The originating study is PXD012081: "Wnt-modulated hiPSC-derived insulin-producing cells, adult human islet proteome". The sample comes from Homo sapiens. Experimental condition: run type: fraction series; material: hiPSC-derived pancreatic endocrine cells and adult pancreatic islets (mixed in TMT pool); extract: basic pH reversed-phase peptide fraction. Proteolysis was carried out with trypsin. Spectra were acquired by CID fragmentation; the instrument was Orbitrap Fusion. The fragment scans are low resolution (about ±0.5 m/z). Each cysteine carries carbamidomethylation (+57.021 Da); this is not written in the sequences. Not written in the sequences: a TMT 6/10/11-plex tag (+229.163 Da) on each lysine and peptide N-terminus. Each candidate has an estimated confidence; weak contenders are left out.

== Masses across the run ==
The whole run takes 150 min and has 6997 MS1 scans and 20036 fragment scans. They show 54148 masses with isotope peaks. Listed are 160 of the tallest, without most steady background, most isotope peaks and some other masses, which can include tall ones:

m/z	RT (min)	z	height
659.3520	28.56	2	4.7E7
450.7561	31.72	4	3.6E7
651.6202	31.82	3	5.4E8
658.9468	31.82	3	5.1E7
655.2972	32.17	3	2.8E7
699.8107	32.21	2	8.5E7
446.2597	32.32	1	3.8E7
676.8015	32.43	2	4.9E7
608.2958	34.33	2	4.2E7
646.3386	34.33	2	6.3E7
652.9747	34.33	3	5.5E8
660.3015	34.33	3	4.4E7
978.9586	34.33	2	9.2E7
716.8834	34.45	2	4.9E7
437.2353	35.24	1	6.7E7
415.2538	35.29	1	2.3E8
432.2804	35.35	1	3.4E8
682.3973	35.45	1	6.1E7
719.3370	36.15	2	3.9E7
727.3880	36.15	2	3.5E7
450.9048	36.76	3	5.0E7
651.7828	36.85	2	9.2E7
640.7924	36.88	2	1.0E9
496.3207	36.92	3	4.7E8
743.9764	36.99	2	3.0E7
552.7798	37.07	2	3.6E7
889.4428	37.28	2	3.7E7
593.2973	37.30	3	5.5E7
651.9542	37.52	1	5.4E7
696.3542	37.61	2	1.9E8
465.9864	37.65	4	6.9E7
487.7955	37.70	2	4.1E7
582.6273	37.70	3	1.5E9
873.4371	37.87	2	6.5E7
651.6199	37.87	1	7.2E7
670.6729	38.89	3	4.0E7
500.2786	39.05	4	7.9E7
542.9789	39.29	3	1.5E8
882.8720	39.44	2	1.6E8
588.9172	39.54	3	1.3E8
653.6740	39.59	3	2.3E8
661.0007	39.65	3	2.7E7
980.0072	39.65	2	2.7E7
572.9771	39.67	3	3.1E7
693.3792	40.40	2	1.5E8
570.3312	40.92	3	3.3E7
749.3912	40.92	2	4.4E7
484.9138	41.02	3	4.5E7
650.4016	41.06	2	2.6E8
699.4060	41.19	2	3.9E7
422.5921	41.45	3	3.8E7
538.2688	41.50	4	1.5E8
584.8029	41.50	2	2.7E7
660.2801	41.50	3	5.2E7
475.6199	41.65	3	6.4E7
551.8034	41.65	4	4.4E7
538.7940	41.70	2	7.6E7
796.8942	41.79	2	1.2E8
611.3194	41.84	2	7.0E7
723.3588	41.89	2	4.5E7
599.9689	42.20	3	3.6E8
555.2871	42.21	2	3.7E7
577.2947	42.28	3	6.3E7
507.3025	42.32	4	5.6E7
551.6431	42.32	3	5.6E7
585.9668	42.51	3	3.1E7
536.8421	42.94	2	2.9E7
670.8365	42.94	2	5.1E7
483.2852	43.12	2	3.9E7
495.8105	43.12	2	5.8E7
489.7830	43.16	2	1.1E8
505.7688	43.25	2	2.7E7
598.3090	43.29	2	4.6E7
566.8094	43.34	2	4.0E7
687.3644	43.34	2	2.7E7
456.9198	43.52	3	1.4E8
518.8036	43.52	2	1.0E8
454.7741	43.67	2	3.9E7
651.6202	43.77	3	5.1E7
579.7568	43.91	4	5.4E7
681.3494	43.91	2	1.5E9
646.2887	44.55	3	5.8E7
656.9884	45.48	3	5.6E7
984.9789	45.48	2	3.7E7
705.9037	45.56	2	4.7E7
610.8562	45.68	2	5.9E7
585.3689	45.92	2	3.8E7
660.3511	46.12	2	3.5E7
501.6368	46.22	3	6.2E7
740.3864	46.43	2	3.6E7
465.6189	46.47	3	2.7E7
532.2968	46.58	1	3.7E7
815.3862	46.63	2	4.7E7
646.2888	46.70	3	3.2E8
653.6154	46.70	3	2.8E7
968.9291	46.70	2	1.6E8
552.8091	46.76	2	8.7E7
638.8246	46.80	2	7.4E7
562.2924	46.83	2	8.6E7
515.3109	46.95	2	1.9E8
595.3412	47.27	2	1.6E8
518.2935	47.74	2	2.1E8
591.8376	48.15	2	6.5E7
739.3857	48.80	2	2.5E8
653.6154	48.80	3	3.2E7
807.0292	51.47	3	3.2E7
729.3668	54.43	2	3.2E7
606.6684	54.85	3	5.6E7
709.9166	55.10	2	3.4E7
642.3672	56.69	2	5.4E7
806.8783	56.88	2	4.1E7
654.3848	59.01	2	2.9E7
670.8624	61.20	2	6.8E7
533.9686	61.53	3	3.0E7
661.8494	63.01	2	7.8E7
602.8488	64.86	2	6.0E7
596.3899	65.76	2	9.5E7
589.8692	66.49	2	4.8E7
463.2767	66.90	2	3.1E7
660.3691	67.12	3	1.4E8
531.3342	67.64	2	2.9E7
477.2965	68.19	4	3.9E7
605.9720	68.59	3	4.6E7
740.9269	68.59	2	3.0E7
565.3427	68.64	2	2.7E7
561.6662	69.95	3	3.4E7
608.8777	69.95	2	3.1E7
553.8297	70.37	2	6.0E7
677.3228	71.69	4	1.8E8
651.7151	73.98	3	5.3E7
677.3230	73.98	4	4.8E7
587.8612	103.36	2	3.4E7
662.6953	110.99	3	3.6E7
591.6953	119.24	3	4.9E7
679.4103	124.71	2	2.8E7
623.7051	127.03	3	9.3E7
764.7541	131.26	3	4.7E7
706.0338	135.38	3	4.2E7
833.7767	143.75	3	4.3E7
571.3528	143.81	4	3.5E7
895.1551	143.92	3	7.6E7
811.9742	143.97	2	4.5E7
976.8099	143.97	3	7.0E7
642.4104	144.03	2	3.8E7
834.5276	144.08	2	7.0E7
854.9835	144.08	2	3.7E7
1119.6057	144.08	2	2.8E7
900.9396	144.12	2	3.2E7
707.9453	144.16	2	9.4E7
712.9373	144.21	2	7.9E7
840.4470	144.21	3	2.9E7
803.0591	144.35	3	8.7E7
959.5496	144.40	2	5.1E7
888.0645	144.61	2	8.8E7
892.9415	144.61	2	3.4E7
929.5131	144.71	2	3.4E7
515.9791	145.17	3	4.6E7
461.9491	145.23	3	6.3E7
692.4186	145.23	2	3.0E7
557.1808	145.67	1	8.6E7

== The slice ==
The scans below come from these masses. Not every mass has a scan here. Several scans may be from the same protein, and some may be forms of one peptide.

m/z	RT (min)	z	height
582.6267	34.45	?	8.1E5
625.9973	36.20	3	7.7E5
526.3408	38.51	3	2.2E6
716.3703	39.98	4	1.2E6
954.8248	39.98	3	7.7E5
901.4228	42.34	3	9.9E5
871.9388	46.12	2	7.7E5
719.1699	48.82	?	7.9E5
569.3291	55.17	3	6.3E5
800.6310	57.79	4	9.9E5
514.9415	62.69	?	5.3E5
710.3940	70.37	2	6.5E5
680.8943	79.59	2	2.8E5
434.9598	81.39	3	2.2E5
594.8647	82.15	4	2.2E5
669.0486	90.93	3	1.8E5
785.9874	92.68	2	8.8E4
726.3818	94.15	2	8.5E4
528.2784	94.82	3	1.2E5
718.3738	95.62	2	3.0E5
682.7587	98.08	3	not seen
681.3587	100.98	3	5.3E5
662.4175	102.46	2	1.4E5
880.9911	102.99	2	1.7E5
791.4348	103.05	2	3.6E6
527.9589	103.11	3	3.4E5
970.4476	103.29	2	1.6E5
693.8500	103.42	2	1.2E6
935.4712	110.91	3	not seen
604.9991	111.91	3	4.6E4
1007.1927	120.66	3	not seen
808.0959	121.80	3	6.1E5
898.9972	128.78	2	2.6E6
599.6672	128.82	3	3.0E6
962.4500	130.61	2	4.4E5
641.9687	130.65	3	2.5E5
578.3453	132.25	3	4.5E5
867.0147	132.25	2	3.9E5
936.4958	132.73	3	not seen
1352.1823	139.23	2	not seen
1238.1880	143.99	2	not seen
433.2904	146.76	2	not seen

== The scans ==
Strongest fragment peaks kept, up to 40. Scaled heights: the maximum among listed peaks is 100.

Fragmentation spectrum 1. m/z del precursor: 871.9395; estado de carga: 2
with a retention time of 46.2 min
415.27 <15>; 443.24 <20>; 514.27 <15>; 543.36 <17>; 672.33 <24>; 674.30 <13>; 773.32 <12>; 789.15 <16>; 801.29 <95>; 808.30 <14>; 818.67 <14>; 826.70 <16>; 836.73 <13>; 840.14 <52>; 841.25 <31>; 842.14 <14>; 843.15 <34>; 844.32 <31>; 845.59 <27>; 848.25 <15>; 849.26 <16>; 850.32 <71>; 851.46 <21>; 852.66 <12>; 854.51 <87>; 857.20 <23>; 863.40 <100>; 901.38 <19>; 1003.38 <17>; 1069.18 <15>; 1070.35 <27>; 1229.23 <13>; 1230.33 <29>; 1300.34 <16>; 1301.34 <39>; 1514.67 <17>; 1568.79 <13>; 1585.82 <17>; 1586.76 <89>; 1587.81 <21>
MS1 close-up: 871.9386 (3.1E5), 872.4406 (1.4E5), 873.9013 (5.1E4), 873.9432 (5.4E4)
Labelled peaks:
443.24,b3
514.27,b4
674.30,b5
901.38,b8
1568.79,b15
415.27,a3
863.40,prec-H2O²⁺
Leading candidate: GGVACGGLTYSSTAGR
Estimated confidence: probable

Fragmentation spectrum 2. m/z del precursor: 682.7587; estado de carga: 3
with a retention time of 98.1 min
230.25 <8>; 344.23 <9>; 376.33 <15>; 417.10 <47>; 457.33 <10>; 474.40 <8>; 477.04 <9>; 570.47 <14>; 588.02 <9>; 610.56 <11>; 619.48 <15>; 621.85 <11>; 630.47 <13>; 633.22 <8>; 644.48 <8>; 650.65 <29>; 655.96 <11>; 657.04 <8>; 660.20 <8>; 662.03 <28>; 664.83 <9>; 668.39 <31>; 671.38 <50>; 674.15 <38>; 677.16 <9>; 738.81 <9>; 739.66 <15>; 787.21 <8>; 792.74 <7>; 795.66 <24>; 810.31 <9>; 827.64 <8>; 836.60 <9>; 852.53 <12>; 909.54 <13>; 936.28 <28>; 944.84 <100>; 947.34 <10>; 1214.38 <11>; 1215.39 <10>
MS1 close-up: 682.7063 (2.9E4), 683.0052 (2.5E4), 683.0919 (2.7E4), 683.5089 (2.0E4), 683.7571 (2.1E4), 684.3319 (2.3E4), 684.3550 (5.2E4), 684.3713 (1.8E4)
Labelled peaks:
376.33,y1
417.10,y3²⁺
474.40,y4²⁺
588.02,y6²⁺
738.81,y9²⁺
795.66,y10²⁺
852.53,y11²⁺
344.23,b1
457.33,b2
570.47,b3
671.38,b4
Leading candidate: NILTSNNIDVKK
Estimated confidence: confident

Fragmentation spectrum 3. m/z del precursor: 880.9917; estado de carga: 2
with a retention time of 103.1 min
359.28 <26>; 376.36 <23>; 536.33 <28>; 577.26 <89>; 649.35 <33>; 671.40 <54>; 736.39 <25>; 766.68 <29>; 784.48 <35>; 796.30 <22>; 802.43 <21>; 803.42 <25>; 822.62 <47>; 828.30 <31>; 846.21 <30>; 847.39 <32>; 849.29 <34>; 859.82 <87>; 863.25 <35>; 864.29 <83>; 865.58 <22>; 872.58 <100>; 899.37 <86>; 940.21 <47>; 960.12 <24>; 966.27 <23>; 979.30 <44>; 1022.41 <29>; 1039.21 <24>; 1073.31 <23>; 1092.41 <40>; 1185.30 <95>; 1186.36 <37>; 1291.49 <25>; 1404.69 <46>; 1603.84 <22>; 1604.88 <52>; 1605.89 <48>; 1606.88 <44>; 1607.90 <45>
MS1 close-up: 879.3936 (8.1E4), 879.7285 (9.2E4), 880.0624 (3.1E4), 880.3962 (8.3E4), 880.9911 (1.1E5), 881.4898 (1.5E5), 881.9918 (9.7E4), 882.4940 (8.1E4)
Labelled peaks:
376.36,y1
802.43,y6
649.35,b4
796.30,b5
359.28,y1-NH3
671.40,y5-H2O
Leading candidate: QGAYFYLAGNAK
Estimated confidence: probable

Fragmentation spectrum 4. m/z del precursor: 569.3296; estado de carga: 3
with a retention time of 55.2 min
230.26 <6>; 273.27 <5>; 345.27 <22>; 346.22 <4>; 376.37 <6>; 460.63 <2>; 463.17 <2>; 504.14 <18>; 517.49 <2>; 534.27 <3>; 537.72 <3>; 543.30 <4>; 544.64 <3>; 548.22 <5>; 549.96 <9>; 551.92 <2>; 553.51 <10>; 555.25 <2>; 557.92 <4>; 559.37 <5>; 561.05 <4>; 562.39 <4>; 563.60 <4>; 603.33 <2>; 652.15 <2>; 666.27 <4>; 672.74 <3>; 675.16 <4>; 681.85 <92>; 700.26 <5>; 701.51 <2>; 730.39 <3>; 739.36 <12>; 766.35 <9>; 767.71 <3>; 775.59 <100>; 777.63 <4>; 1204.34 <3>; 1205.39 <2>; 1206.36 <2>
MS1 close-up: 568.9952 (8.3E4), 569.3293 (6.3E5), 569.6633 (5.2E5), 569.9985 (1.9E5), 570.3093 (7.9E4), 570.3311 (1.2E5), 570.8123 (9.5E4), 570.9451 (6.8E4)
Labelled peaks:
376.37,y1
562.39,y2
504.14,y4²⁺
681.85,y7²⁺
345.27,b1
700.26,b4
559.37,y5-H2O²⁺
553.51,b3-H2O
543.30,a3
Leading candidate: DPEESKWK
Estimated confidence: confident

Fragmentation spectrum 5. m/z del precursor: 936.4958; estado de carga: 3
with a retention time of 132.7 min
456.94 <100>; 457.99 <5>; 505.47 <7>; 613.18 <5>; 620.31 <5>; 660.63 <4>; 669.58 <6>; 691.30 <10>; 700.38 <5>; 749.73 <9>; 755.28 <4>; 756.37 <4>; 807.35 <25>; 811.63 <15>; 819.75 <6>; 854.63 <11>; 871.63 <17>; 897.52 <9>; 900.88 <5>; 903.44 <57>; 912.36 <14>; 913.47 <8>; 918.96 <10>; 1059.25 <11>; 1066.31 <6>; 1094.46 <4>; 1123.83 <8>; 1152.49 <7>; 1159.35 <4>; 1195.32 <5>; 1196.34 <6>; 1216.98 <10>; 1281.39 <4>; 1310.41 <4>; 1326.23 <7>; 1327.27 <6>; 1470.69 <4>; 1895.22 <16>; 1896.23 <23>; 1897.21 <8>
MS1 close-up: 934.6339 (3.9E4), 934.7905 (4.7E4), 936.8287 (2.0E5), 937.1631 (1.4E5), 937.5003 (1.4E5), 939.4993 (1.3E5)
Labelled peaks: none made
Leading candidate: no reliable match

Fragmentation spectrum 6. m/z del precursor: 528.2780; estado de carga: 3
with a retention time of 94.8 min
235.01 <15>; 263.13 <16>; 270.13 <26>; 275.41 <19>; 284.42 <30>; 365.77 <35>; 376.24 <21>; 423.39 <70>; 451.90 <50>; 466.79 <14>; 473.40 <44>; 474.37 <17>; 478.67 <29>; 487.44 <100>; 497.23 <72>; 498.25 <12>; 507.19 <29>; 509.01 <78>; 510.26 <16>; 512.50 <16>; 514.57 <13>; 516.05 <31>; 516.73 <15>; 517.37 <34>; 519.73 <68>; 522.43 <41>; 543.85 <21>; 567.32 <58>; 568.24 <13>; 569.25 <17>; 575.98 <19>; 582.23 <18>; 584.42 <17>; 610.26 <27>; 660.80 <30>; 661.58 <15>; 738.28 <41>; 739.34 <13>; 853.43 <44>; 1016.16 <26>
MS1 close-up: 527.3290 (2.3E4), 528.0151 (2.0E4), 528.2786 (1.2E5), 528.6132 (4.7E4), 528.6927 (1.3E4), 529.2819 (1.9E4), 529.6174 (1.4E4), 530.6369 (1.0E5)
Labelled peaks:
263.13,y2
497.23,y4
610.26,y5
738.28,y7
853.43,y8
509.01,y9²⁺
567.32,b3
284.42,b3²⁺
365.77,b4²⁺
423.39,b5²⁺
451.90,b6²⁺
487.44,b7²⁺
543.85,b8²⁺
660.80,b10²⁺
473.40,b11³⁺
522.43,prec-H2O³⁺
498.25,y4+i
568.24,b3+i
739.34,y7+i
Leading candidate: HTVYDGALPHPF
Estimated confidence: confident

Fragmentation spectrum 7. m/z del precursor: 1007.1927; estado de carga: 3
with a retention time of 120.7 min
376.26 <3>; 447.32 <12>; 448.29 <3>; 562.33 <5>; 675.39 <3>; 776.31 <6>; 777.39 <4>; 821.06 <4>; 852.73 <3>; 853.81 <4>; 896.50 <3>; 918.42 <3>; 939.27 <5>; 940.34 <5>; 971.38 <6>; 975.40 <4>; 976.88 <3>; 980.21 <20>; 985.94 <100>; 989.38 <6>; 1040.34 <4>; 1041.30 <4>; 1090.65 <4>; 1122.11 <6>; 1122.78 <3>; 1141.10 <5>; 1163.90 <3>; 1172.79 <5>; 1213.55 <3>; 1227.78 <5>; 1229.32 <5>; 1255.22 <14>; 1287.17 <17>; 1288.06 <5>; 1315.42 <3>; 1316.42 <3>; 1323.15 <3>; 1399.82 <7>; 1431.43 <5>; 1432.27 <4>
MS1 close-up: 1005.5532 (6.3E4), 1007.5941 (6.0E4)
Labelled peaks:
376.26,y1
447.32,y2
562.33,y3
675.39,y4
776.31,y5
1227.78,y8
896.50,b15²⁺
1122.11,b18²⁺
1172.79,b19²⁺
1229.32,b20²⁺
448.29,y2+i
777.39,y5+i
Leading candidate: GM[+15.9949]TRPLSTLISSSQSCQYTLDAK via the M+1 peak
Estimated confidence: likely
Runners-up: GM[+15.9949]TR[+0.9840]PLSTLISSSQSCQYTLDAK (unlikely)

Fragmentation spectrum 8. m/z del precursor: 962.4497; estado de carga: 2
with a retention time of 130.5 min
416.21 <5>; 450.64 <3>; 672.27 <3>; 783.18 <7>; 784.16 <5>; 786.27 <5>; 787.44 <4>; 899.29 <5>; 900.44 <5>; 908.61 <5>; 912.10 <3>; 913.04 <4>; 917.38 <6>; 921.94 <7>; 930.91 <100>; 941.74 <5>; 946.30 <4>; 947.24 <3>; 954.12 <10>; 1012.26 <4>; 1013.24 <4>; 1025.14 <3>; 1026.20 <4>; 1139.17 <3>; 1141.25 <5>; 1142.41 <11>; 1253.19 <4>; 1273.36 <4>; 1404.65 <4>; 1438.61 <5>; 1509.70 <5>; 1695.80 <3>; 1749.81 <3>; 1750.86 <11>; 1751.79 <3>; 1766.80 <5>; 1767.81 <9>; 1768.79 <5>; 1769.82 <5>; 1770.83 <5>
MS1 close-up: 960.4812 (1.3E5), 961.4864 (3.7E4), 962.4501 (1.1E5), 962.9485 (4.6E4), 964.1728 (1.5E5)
Labelled peaks:
783.18,y6
912.10,y7
1025.14,y8
416.21,b2
672.27,b5
786.27,b6
899.29,b7
1012.26,b8
1749.81,b14
Leading candidate: GEAGQNLLEMMACDR
Estimated confidence: probable

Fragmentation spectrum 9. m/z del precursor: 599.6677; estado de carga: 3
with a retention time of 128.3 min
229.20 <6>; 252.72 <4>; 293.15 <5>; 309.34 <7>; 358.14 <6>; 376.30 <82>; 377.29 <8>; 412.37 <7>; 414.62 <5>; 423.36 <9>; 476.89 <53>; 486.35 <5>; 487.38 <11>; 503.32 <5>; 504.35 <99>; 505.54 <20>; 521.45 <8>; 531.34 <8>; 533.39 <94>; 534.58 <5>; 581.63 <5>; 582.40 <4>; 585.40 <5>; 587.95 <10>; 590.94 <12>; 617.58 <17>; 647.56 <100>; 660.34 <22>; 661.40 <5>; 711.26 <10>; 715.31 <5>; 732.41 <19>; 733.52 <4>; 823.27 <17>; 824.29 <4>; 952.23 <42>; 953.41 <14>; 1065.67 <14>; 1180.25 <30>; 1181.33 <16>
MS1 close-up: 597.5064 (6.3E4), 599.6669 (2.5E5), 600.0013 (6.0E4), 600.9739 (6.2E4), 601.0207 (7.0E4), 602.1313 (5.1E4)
Labelled peaks:
376.30,y1
504.35,y2
252.72,y2²⁺
617.58,y3
309.34,y3²⁺
732.41,y4
423.36,y5²⁺
531.34,b3
660.34,b4
823.27,b5
412.37,b5²⁺
952.23,b6
476.89,b6²⁺
1065.67,b7
533.39,b7²⁺
590.94,b8²⁺
647.56,b9²⁺
711.26,b10²⁺
486.35,y2-H2O
487.38,y2-NH3
715.31,y4-NH3
503.32,a3
377.29,y1+i
505.54,y2+i
661.40,b4+i
733.52,y4+i
824.29,b5+i
953.41,b6+i
Leading candidate: AMVEYEIDLQK
Estimated confidence: confident

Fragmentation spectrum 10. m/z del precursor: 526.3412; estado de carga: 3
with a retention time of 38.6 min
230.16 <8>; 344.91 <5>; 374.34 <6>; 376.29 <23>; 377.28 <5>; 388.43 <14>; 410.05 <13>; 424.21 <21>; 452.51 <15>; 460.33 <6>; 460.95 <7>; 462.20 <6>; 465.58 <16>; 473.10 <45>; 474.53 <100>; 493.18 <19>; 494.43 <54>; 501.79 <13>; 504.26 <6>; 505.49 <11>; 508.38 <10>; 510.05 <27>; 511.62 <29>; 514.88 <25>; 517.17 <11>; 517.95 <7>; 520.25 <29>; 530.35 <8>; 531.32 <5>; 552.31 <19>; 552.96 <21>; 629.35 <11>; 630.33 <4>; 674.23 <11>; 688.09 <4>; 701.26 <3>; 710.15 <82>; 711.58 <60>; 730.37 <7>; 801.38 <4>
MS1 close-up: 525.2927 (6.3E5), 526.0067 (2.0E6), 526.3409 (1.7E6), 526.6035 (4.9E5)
Labelled peaks:
376.29,y1
473.10,y2
530.35,y3
629.35,y4
730.37,y5
801.38,y6
344.91,b2²⁺
388.43,b3²⁺
424.21,b4²⁺
474.53,b5²⁺
552.31,b7²⁺
514.88,b6-H2O²⁺
520.25,prec-H2O³⁺
377.28,y1+i
630.33,y4+i
Leading candidate: KTSATVGPK via the M+1 peak
Estimated confidence: probable
Runners-up: TSVITLLFPK (unlikely)
The evidence is split between these peptides.

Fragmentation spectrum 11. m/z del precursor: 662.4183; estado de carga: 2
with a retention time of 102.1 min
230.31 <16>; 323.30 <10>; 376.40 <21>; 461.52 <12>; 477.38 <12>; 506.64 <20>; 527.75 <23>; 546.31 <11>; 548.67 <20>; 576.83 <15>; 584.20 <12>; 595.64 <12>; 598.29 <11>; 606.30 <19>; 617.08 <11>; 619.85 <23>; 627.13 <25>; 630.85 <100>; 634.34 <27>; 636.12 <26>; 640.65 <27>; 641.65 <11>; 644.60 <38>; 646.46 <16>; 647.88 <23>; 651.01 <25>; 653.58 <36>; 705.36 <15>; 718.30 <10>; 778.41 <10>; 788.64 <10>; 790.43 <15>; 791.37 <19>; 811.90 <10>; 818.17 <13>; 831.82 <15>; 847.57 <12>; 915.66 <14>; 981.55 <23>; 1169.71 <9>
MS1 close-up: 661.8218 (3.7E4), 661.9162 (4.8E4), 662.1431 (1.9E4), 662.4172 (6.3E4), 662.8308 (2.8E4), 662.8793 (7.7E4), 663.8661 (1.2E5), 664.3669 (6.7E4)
Labelled peaks:
376.40,y1
477.38,y2
606.30,y3
705.36,y4
981.55,y6
718.30,b4
847.57,b5
653.58,prec-H2O²⁺
Leading candidate: IYLVETK
Estimated confidence: confident

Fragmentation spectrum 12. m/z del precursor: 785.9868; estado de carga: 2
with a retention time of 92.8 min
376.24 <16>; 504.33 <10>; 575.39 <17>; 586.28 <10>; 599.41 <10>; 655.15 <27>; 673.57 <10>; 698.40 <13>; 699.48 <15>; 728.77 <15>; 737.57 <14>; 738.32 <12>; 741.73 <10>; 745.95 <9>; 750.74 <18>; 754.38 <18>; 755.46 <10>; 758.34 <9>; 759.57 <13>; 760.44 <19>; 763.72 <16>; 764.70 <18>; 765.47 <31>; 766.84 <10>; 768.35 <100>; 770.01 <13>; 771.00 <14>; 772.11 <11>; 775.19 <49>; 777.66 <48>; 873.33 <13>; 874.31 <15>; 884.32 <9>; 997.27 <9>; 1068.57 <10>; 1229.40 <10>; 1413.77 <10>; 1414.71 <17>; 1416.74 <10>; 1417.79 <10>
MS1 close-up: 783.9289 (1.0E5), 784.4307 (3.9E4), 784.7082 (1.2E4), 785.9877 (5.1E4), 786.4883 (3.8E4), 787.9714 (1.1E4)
Labelled peaks:
376.24,y1
504.33,y2
575.39,y3
873.33,y6
599.41,b3
698.40,b4
Leading candidate: IQQVANIAQK
Estimated confidence: probable

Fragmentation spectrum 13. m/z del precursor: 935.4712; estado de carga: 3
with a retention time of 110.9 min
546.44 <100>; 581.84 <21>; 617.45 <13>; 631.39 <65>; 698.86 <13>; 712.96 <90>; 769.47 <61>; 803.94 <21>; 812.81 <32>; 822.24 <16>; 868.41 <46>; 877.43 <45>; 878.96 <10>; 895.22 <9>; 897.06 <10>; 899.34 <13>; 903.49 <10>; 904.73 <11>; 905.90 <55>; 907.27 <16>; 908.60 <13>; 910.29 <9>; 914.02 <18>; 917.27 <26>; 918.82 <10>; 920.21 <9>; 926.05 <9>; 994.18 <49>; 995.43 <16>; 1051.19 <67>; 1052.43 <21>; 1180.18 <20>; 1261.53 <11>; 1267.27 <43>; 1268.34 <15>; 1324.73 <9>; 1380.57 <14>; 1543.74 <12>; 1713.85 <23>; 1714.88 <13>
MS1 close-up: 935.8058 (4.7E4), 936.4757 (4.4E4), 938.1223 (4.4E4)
Labelled peaks:
897.06,y8
994.18,y9
1051.19,y10
1180.18,y11
1267.27,y12
1380.57,y13
822.24,y15²⁺
546.44,b5²⁺
1261.53,b7
631.39,b7²⁺
712.96,b8²⁺
769.47,b9²⁺
812.81,b10²⁺
877.43,b11²⁺
905.90,b12²⁺
803.94,b10-H2O²⁺
868.41,b11-H2O²⁺
581.84,b6²⁺ or y11-H2O²⁺
1268.34,y12+i
Leading candidate: EKYPDAVYLSEGPSSCSMGIR
Estimated confidence: probable

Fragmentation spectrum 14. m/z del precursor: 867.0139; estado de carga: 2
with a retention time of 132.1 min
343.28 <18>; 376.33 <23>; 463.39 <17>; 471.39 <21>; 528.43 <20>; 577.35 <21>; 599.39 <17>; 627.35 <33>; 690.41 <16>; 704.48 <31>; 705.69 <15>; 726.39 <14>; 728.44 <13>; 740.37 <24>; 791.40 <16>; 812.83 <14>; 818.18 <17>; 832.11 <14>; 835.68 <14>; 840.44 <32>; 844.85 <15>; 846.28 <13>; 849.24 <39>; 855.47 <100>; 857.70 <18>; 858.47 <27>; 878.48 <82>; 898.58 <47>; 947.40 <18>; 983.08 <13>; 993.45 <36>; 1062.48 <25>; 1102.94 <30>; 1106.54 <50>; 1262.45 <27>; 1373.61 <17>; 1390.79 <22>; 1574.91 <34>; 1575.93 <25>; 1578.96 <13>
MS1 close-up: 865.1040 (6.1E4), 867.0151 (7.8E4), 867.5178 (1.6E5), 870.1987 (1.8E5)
Labelled peaks:
376.33,y1
463.39,y2
577.35,y3
690.41,y4
791.40,y5
878.48,y6
993.45,y7
1106.54,y8
1262.45,y10
1390.79,y11
343.28,b1
471.39,b2
528.43,b3
627.35,b4
740.37,b5
855.47,b6
599.39,a4
Leading candidate: LQGVLDSTLNSK
Estimated confidence: confident

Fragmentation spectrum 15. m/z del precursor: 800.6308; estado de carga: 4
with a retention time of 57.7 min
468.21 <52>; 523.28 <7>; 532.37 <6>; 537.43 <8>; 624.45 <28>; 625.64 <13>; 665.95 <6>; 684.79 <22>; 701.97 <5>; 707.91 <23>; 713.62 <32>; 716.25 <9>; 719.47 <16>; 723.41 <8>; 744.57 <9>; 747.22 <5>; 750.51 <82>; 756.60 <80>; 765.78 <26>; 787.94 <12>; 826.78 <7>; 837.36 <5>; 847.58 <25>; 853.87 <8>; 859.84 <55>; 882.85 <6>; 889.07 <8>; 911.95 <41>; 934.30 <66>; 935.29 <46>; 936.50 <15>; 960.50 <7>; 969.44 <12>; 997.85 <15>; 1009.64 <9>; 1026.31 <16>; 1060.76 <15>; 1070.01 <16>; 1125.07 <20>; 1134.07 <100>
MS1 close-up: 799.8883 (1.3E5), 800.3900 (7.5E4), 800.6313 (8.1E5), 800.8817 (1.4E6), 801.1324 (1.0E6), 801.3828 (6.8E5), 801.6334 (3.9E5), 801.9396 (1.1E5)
Labelled peaks:
537.43,y4
624.45,y5
723.41,y6
837.36,y7
934.30,y8
765.78,b11²⁺
847.58,b12²⁺
911.95,b13²⁺
969.44,b14²⁺
997.85,b15²⁺
1026.31,b16²⁺
713.62,b17³⁺
859.84,b21³⁺
1060.76,b17-H2O²⁺
468.21,a2
625.64,y5+i
935.29,y8+i
Leading candidate: EHAN[+0.9840]DQQHIQVYENGGSQPNVSSQFR
Estimated confidence: possible
Runners-up: EHANDQQHIQ[+0.9840]VYENGGSQPNVSSQFR (unlikely); EHANDQ[+0.9840]QHIQVYENGGSQPNVSSQFR (unlikely); EHANDQQ[+0.9840]HIQVYENGGSQPNVSSQFR (unlikely)
The doubt is over which residue is modified.

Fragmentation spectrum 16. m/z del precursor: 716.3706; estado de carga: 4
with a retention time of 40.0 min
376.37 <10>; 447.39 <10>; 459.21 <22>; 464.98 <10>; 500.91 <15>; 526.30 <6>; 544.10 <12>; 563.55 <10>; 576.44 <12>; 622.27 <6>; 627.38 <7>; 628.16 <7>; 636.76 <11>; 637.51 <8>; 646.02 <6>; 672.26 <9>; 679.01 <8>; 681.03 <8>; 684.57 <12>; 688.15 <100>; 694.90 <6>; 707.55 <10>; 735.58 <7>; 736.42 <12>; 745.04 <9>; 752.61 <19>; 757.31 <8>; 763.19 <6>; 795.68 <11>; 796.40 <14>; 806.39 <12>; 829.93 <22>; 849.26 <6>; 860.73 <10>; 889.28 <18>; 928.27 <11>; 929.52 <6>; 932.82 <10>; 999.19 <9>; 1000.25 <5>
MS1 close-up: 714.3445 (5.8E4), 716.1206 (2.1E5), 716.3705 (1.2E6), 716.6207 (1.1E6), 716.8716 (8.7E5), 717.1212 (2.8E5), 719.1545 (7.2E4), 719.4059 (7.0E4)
Labelled peaks:
376.37,y1
447.39,y2
576.44,y3
849.26,y6
688.15,y9²⁺
752.61,y10²⁺
860.73,y12²⁺
889.28,y13²⁺
932.82,y14²⁺
622.27,y14³⁺
646.02,y15³⁺
459.21,b2
627.38,b4
928.27,b7
636.76,b11²⁺
745.04,b13²⁺
Leading candidate: QTPADGEASGESEPAKGSEEAK
Estimated confidence: confident

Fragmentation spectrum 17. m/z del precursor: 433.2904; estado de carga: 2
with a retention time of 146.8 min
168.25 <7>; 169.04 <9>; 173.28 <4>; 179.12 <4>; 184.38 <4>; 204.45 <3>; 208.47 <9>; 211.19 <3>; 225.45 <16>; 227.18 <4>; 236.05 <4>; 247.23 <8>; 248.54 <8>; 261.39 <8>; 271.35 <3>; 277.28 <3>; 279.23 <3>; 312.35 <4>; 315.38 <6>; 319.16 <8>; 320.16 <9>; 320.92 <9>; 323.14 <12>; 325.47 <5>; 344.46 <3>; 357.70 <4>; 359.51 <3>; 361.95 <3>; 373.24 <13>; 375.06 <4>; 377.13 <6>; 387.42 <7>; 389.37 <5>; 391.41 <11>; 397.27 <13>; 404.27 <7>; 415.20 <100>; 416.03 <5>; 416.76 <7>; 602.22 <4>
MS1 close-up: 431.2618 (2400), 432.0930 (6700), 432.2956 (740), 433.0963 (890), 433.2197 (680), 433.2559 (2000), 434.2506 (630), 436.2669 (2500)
Labelled peaks: none made
Leading candidate: no reliable match

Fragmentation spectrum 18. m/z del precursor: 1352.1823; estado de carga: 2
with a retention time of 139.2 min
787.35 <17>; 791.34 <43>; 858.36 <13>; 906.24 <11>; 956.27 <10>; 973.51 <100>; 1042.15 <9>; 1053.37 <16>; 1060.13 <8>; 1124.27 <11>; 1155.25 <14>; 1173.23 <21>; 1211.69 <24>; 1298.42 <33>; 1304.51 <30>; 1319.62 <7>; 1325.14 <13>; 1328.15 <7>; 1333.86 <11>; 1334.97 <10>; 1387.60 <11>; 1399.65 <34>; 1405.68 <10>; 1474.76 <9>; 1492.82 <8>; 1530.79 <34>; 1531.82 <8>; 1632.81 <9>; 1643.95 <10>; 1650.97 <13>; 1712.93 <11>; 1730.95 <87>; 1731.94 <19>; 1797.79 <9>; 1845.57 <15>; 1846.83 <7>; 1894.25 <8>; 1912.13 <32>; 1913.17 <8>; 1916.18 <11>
Labelled peaks:
791.34,y5
906.24,y6
1053.37,y7
1124.27,y8
1211.69,y9
1298.42,y10
1399.65,y11
1530.79,y12
1643.95,y13
1730.95,y14
787.35,b5
858.36,b6
973.51,b7
1304.51,b10
1405.68,b11
1492.82,b12
1797.79,b15
1712.93,y14-H2O
956.27,b7-NH3
1387.60,b11-H2O
1474.76,b12-H2O
1632.81,b14-H2O
1531.82,y12+i
1731.94,y14+i
Leading candidate: DLNSQADSLMTSSAFDTSQVK
Estimated confidence: confident

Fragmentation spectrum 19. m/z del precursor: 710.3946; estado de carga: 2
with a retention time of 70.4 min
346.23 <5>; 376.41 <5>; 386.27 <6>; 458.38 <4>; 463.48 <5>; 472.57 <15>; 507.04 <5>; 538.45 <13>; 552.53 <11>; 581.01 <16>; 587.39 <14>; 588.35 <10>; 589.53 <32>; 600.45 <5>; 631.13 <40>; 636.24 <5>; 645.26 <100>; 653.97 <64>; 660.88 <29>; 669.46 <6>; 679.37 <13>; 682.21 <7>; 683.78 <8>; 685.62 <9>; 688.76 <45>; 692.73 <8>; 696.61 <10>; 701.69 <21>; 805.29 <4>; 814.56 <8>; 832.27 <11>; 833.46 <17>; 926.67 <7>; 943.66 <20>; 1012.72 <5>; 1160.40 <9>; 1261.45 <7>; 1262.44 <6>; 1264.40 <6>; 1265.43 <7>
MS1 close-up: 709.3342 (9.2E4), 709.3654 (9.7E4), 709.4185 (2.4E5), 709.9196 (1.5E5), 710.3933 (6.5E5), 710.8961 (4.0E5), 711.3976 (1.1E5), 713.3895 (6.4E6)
Labelled peaks:
386.27,b1
600.45,b3
814.56,b5
943.66,b6
472.57,b6²⁺
552.53,b7²⁺
1160.40,b8
581.01,b8²⁺
645.26,b9²⁺
696.61,b4-NH3
926.67,b6-NH3
685.62,a4
701.69,prec-H2O²⁺
Leading candidate: RITITECGQI
Estimated confidence: likely

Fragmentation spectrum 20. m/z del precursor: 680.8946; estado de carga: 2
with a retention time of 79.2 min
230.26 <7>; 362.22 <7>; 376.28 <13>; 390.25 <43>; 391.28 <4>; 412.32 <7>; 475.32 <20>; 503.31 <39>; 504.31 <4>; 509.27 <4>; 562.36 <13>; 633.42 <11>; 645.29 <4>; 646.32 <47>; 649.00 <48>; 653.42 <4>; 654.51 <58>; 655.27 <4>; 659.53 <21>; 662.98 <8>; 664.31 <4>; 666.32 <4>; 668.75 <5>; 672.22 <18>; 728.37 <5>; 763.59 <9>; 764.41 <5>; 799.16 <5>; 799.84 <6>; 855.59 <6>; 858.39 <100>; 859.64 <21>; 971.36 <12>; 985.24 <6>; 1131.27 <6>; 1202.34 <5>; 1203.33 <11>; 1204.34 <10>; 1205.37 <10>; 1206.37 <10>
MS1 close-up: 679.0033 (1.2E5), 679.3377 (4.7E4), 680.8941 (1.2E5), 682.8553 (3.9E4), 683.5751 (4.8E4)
Labelled peaks:
376.28,y1
562.36,y2
633.42,y3
858.39,y5
390.25,b1
503.31,b2
728.37,b4
362.22,a1
475.32,a2
672.22,prec-H2O²⁺
391.28,b1+i
504.31,b2+i
Leading candidate: CIPQAWK
Estimated confidence: confident

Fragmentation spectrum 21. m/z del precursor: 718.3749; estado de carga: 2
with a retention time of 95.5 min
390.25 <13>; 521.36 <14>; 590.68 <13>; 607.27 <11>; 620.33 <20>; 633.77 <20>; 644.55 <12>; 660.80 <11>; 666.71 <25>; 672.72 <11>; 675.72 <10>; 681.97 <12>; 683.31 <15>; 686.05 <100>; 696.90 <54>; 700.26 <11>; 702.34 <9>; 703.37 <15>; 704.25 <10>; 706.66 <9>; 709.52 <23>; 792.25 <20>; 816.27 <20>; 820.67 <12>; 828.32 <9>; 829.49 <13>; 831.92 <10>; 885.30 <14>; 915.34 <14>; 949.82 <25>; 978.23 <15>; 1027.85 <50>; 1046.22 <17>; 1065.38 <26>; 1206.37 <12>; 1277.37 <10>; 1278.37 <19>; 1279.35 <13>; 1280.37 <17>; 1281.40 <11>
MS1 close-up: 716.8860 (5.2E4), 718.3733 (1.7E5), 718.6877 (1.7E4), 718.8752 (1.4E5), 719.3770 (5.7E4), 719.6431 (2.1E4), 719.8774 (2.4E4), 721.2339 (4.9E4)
Labelled peaks:
816.27,y7
915.34,y8
1046.22,y9
390.25,b1
521.36,b2
620.33,b3
792.25,b5
978.23,b6
1065.38,b7
703.37,b4-H2O
709.52,prec-H2O²⁺
Leading candidate: CMVTAWSPVR
Estimated confidence: confident

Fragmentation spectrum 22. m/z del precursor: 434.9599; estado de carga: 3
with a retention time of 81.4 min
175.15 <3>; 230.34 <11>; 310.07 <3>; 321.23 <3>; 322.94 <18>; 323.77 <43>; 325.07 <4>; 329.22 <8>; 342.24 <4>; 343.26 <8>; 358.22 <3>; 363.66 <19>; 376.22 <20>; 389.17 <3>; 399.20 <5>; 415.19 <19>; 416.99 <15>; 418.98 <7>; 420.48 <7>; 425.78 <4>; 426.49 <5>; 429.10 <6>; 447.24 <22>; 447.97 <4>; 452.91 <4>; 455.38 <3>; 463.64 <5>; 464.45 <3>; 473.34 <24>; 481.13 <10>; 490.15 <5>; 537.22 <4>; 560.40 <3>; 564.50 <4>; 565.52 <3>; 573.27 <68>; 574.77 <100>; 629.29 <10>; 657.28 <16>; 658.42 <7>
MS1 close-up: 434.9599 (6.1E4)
Labelled peaks:
376.22,y1
447.24,y2
560.40,y3
657.28,y4
329.22,y4²⁺
481.13,y6²⁺
343.26,b1
490.15,b2
323.77,b3²⁺
358.22,y1-H2O
629.29,b3-NH3
363.66,b4-NH3²⁺ or b4-H2O²⁺
658.42,y4+i
Leading candidate: LFRPLAK
Estimated confidence: confident

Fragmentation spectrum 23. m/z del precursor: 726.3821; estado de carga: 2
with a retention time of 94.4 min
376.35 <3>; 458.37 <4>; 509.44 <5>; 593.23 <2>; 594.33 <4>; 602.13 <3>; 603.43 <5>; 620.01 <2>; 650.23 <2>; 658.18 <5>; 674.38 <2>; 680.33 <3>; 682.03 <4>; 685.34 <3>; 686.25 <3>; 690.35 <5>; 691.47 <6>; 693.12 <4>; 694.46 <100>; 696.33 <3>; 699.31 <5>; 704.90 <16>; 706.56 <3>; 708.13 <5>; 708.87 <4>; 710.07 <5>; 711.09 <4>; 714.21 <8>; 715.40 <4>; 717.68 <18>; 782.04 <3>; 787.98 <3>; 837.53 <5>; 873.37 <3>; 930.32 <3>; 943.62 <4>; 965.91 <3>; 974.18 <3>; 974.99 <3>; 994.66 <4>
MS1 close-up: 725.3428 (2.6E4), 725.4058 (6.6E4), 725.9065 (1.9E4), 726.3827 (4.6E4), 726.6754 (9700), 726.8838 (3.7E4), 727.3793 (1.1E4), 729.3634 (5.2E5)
Labelled peaks:
603.43,y5
994.66,y8
458.37,b2
674.38,a4
717.68,prec-H2O²⁺
Leading candidate: LDLMM[+15.9949]NVNTR
Estimated confidence: unlikely
Runners-up: LDLM[+15.9949]MNVNTR (unlikely)
The doubt is over which residue is modified.

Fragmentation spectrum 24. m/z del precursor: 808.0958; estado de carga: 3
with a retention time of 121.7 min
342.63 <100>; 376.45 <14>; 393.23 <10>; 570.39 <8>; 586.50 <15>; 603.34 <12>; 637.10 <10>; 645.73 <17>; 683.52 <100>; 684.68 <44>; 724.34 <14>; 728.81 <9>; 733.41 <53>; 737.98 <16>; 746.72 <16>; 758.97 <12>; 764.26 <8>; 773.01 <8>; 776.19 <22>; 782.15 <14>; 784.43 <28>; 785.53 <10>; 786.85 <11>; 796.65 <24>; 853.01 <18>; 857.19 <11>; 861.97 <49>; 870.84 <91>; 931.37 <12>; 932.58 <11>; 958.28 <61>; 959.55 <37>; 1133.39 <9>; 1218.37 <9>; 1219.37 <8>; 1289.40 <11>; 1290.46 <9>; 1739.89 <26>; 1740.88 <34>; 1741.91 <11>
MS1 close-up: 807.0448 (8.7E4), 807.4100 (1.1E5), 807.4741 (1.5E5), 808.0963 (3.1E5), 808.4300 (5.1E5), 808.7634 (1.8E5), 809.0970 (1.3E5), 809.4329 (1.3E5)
Labelled peaks:
376.45,y1
586.50,y3
683.52,y4
342.63,y4²⁺
959.55,b7
645.73,b10²⁺
746.72,b12²⁺
1739.89,b14
870.84,b14²⁺
637.10,b10-H2O²⁺
684.68,y4+i
1740.88,b14+i
Leading candidate: GNIDNN[+0.9840]TPYANSFTPPIK
Estimated confidence: unlikely
Runners-up: GNIDNNTPYAN[+0.9840]SFTPPIK (unlikely); GNIDN[+0.9840]NTPYANSFTPPIK (unlikely); GN[+0.9840]IDNNTPYANSFTPPIK (unlikely)
The doubt is over which residue is modified.

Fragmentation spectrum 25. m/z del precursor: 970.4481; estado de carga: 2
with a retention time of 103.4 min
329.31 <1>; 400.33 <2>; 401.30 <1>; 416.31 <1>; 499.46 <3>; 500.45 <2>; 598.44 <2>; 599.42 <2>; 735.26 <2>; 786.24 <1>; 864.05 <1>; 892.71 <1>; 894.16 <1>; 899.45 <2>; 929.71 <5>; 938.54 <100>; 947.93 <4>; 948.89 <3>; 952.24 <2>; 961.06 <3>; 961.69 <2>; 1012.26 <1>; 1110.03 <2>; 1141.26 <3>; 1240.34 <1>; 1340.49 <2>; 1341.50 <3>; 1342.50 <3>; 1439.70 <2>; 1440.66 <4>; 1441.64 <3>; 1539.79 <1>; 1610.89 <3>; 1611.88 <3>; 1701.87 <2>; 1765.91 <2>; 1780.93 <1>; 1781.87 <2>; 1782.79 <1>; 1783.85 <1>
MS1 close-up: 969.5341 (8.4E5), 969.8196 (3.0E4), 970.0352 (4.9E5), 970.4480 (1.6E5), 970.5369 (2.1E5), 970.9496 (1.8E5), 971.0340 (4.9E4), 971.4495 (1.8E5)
Labelled peaks:
899.45,b7
1765.91,b14
Leading candidate: GEAGQNLLEM[+15.9949]MACDR
Estimated confidence: possible
Runners-up: GEAGQNLLEMM[+15.9949]ACDR (possible)
The doubt is over which residue is modified.

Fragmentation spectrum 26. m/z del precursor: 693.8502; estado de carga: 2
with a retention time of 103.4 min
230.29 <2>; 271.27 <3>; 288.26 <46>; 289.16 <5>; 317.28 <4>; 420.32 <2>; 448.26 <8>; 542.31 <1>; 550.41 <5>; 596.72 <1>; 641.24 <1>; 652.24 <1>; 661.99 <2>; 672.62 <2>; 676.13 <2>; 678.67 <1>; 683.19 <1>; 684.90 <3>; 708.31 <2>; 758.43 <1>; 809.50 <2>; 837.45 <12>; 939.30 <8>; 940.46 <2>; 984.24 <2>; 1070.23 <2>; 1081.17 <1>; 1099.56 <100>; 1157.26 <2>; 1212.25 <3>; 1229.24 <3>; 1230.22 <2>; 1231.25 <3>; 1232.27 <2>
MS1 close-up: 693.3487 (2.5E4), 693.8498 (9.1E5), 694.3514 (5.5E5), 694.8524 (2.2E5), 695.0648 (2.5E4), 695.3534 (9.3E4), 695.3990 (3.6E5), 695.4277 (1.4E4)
Labelled peaks:
288.26,y2
550.41,y4
939.30,y7
317.28,b1
448.26,b2
708.31,b4
837.45,b5
1099.56,b7
271.27,y2-NH3
420.32,a2
809.50,a5
684.90,prec-H2O²⁺
940.46,y7+i
Leading candidate: SMPYEFDIR
Estimated confidence: confident

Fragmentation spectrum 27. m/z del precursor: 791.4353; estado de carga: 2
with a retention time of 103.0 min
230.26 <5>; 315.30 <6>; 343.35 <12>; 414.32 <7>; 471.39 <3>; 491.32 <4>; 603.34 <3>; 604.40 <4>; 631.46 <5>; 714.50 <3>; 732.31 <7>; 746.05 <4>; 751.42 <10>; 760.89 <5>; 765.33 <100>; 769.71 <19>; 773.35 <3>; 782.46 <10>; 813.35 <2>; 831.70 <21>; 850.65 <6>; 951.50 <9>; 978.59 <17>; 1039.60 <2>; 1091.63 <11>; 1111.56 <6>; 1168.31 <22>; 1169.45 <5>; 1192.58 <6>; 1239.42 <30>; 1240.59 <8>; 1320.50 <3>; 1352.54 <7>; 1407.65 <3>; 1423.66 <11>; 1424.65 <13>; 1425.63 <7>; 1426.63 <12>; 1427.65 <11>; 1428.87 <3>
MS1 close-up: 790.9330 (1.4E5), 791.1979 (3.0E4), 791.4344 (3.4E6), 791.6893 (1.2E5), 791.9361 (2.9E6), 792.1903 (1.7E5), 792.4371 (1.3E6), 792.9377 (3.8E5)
Labelled peaks:
491.32,y5
604.40,y6
751.42,y7
850.65,y8
951.50,y9
1111.56,y10
1168.31,y11
1239.42,y12
343.35,b1
414.32,b2
471.39,b3
631.46,b4
732.31,b5
831.70,b6
978.59,b7
1091.63,b8
1192.58,b9
1320.50,b11
1407.65,b12
714.50,b5-H2O
813.35,b6-H2O
603.34,a4
782.46,prec-H2O²⁺
1169.45,y11+i
1240.59,y12+i
Leading candidate: LAGCTVFITGASR
Estimated confidence: confident

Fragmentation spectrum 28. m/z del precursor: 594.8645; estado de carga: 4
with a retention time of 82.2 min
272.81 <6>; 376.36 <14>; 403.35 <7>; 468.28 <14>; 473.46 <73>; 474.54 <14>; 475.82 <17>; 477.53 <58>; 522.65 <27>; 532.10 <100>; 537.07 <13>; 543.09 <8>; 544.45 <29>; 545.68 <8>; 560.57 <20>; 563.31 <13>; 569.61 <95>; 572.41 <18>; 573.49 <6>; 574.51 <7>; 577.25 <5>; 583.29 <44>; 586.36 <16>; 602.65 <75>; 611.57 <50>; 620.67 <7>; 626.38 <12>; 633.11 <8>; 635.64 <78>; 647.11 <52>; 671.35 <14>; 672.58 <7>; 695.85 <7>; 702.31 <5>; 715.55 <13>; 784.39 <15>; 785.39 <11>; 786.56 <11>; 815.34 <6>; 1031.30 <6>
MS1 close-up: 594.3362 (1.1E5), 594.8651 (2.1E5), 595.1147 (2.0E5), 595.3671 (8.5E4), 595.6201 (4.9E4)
Labelled peaks:
376.36,y1
473.46,y2
572.41,y3
671.35,y4
784.39,y5
543.09,y7²⁺
611.57,y8²⁺
815.34,b3
647.11,b8²⁺
715.55,b9²⁺
477.53,b9³⁺
532.10,b10³⁺
602.65,b12³⁺
635.64,b13³⁺
569.61,b11³⁺ or b7-H2O²⁺
474.54,y2+i
573.49,y3+i
Leading candidate: DIKPAATHHYLVVPK
Estimated confidence: confident

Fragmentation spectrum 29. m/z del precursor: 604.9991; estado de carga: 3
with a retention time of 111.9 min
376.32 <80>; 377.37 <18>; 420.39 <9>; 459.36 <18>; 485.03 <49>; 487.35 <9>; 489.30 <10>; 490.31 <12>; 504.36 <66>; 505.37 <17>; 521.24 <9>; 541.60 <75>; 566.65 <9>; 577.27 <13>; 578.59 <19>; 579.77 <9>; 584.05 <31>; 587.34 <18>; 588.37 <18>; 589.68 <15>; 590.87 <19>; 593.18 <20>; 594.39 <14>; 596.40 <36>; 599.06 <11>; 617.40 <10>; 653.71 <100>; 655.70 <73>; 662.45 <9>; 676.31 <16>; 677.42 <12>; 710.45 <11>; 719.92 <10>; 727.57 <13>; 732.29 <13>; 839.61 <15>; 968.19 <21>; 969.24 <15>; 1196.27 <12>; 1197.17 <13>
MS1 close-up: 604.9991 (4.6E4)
Against scan 9, this peptide measures about 15.99 Da heavier. Recurring here: scan 9's y1, y2, y3 and y4. Shifted by that mass, divided by the ion's charge: scan 9's b4 to 676.31, b5 to 839.61, b6²⁺ to 485.03, b7²⁺ to 541.60, b9²⁺ to 655.70.
Labelled peaks:
376.32,y1
504.36,y2
617.40,y3
732.29,y4
676.31,b4
839.61,b5
485.03,b6²⁺
541.60,b7²⁺
655.70,b9²⁺
487.35,y2-NH3
710.45,b10-H2O²⁺
420.39,b5²⁺ or a2
377.37,y1+i
505.37,y2+i
Leading candidate: AM[+15.9949]VEYEIDLQK
Estimated confidence: confident

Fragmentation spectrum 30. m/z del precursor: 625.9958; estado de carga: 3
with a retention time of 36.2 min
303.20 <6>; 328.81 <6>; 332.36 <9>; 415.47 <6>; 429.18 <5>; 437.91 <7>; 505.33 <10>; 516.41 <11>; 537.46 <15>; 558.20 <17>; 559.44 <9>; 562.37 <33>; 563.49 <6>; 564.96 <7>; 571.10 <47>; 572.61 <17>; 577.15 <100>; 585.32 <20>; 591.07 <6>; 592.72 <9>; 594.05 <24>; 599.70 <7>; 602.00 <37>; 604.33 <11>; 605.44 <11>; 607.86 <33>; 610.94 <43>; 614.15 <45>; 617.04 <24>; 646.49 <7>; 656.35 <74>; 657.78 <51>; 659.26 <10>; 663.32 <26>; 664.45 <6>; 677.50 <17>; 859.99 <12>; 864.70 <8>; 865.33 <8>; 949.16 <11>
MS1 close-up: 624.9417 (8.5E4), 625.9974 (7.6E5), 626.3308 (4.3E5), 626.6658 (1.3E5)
Labelled peaks:
505.33,y2
663.32,y4
332.36,y4²⁺
610.94,y9²⁺
646.49,y10²⁺
585.32,b3
656.35,b4
328.81,b4²⁺
657.78,b10²⁺
677.50,b11-H2O²⁺
562.37,y3 or y8²⁺
664.45,y4+i
Leading candidate: QQVAPTDDETGKE
Estimated confidence: confident

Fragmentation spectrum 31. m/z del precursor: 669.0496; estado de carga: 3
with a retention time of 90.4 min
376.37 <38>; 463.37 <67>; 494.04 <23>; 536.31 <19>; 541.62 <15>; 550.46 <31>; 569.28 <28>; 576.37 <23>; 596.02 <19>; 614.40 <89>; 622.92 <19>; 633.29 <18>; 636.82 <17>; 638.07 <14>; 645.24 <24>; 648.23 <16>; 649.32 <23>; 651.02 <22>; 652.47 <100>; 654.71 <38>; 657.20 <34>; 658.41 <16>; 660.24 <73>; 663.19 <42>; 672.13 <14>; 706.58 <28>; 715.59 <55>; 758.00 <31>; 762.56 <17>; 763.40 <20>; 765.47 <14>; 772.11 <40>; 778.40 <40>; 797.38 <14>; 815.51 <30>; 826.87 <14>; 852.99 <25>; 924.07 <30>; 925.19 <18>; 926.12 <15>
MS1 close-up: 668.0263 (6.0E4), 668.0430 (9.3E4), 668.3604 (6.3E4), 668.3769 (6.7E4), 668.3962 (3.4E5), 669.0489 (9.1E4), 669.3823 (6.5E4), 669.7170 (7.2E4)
Labelled peaks:
376.37,y1
463.37,y2
576.37,y3
778.40,y5
494.04,b7²⁺
550.46,b8²⁺
614.40,b9²⁺
672.13,b10²⁺
715.59,b11²⁺
772.11,b12²⁺
815.51,b13²⁺
706.58,b11-H2O²⁺
Leading candidate: LRAEEASLQDSLSK
Estimated confidence: confident

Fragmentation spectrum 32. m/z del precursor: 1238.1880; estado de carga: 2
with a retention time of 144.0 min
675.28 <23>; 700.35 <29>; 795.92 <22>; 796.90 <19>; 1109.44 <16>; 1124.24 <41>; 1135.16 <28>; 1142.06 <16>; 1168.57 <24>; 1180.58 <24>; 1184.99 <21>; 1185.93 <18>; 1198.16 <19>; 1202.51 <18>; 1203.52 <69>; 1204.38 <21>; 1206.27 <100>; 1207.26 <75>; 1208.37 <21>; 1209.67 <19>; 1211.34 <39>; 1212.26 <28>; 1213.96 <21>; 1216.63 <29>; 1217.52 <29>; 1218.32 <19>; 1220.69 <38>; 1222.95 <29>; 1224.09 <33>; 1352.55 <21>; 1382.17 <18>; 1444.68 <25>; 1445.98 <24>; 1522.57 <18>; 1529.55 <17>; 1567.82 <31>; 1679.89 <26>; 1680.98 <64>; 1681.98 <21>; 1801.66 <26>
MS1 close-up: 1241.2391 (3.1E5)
Labelled peaks:
700.35,y4
1109.44,b8
1352.55,b11
Leading candidate: AQIAGYLYGVSPPDNPQVK
Estimated confidence: possible

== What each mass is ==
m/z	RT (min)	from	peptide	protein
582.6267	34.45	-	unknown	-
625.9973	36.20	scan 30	QQVAPTDDETGKE	SPTAN1
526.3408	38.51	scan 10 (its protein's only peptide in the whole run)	KTSATVGPK via the M+1 peak	H2AX (rests on one peptide)
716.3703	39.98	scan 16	QTPADGEASGESEPAKGSEEAK	SLC12A2
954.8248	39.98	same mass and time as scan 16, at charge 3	QTPADGEASGESEPAKGSEEAK	SLC12A2
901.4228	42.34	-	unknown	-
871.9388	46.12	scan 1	GGVACGGLTYSSTAGR	-
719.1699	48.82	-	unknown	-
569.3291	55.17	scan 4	DPEESKWK	PREP
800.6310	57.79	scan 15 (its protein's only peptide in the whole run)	EHAN[+0.9840]DQQHIQVYENGGSQPNVSSQFR (site uncertain)	TEX10 (rests on one peptide)
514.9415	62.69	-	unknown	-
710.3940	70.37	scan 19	RITITECGQI (uncertain)	RANBP2, if the peptide is right
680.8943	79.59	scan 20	CIPQAWK	LRP2
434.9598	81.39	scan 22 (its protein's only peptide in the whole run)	LFRPLAK	CERS1 (rests on one peptide)
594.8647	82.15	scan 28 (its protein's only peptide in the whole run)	DIKPAATHHYLVVPK	HINT3 (rests on one peptide)
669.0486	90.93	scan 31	LRAEEASLQDSLSK	CROCC (or a close relative)
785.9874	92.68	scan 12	IQQVANIAQK	DYNC2H1
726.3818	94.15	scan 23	LDLMM[+15.9949]NVNTR (only a guess)	HSDL2, if the peptide is right
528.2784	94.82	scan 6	HTVYDGALPHPF	LRP2
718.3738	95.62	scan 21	CMVTAWSPVR	PTGFRN
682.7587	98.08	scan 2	NILTSNNIDVKK	APOD
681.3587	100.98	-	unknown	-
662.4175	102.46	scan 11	IYLVETK	LRP2
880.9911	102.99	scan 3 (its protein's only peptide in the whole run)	QGAYFYLAGNAK	NDOR1 (rests on one peptide)
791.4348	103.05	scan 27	LAGCTVFITGASR	HSDL2
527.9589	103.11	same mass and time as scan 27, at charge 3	LAGCTVFITGASR	HSDL2
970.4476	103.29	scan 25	GEAGQNLLEM[+15.9949]MACDR (site uncertain)	RANBP2 (or a close relative)
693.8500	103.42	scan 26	SMPYEFDIR	SULF2
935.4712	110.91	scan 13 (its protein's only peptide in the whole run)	EKYPDAVYLSEGPSSCSMGIR	CENPP (rests on one peptide)
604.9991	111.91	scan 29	AM[+15.9949]VEYEIDLQK	PARP1
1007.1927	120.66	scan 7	GM[+15.9949]TRPLSTLISSSQSCQYTLDAK via the M+1 peak (modification uncertain)	APOB
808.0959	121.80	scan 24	GNIDNN[+0.9840]TPYANSFTPPIK (site uncertain)	EDIL3
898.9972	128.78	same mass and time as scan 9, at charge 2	AMVEYEIDLQK	PARP1
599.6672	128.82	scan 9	AMVEYEIDLQK	PARP1
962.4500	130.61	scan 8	GEAGQNLLEMMACDR	RANBP2 (or a close relative)
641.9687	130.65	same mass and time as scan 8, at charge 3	GEAGQNLLEMMACDR	RANBP2 (or a close relative)
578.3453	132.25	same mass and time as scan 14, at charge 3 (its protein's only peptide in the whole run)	LQGVLDSTLNSK	CADPS (rests on one peptide)
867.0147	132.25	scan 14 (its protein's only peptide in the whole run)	LQGVLDSTLNSK	CADPS (rests on one peptide)
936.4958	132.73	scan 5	unknown	-
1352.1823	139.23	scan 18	DLNSQADSLMTSSAFDTSQVK	SPTAN1
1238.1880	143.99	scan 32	AQIAGYLYGVSPPDNPQVK (uncertain)	PRPF8, if the peptide is right
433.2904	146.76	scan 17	unknown	-

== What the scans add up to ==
- Scans 6, 11 and 20: 3 peptides of Low-density lipoprotein receptor-related protein 2 (LRP2, P98164). These scans cover residues 481-487, 3400-3411 and 3647-3653 of its 4655 residues.
- Scans 18 and 30: 2 peptides of Spectrin alpha chain, non-erythrocytic 1 (SPTAN1, Q13813). These scans cover residues 958-970 and 1716-1736 of its 2472 residues.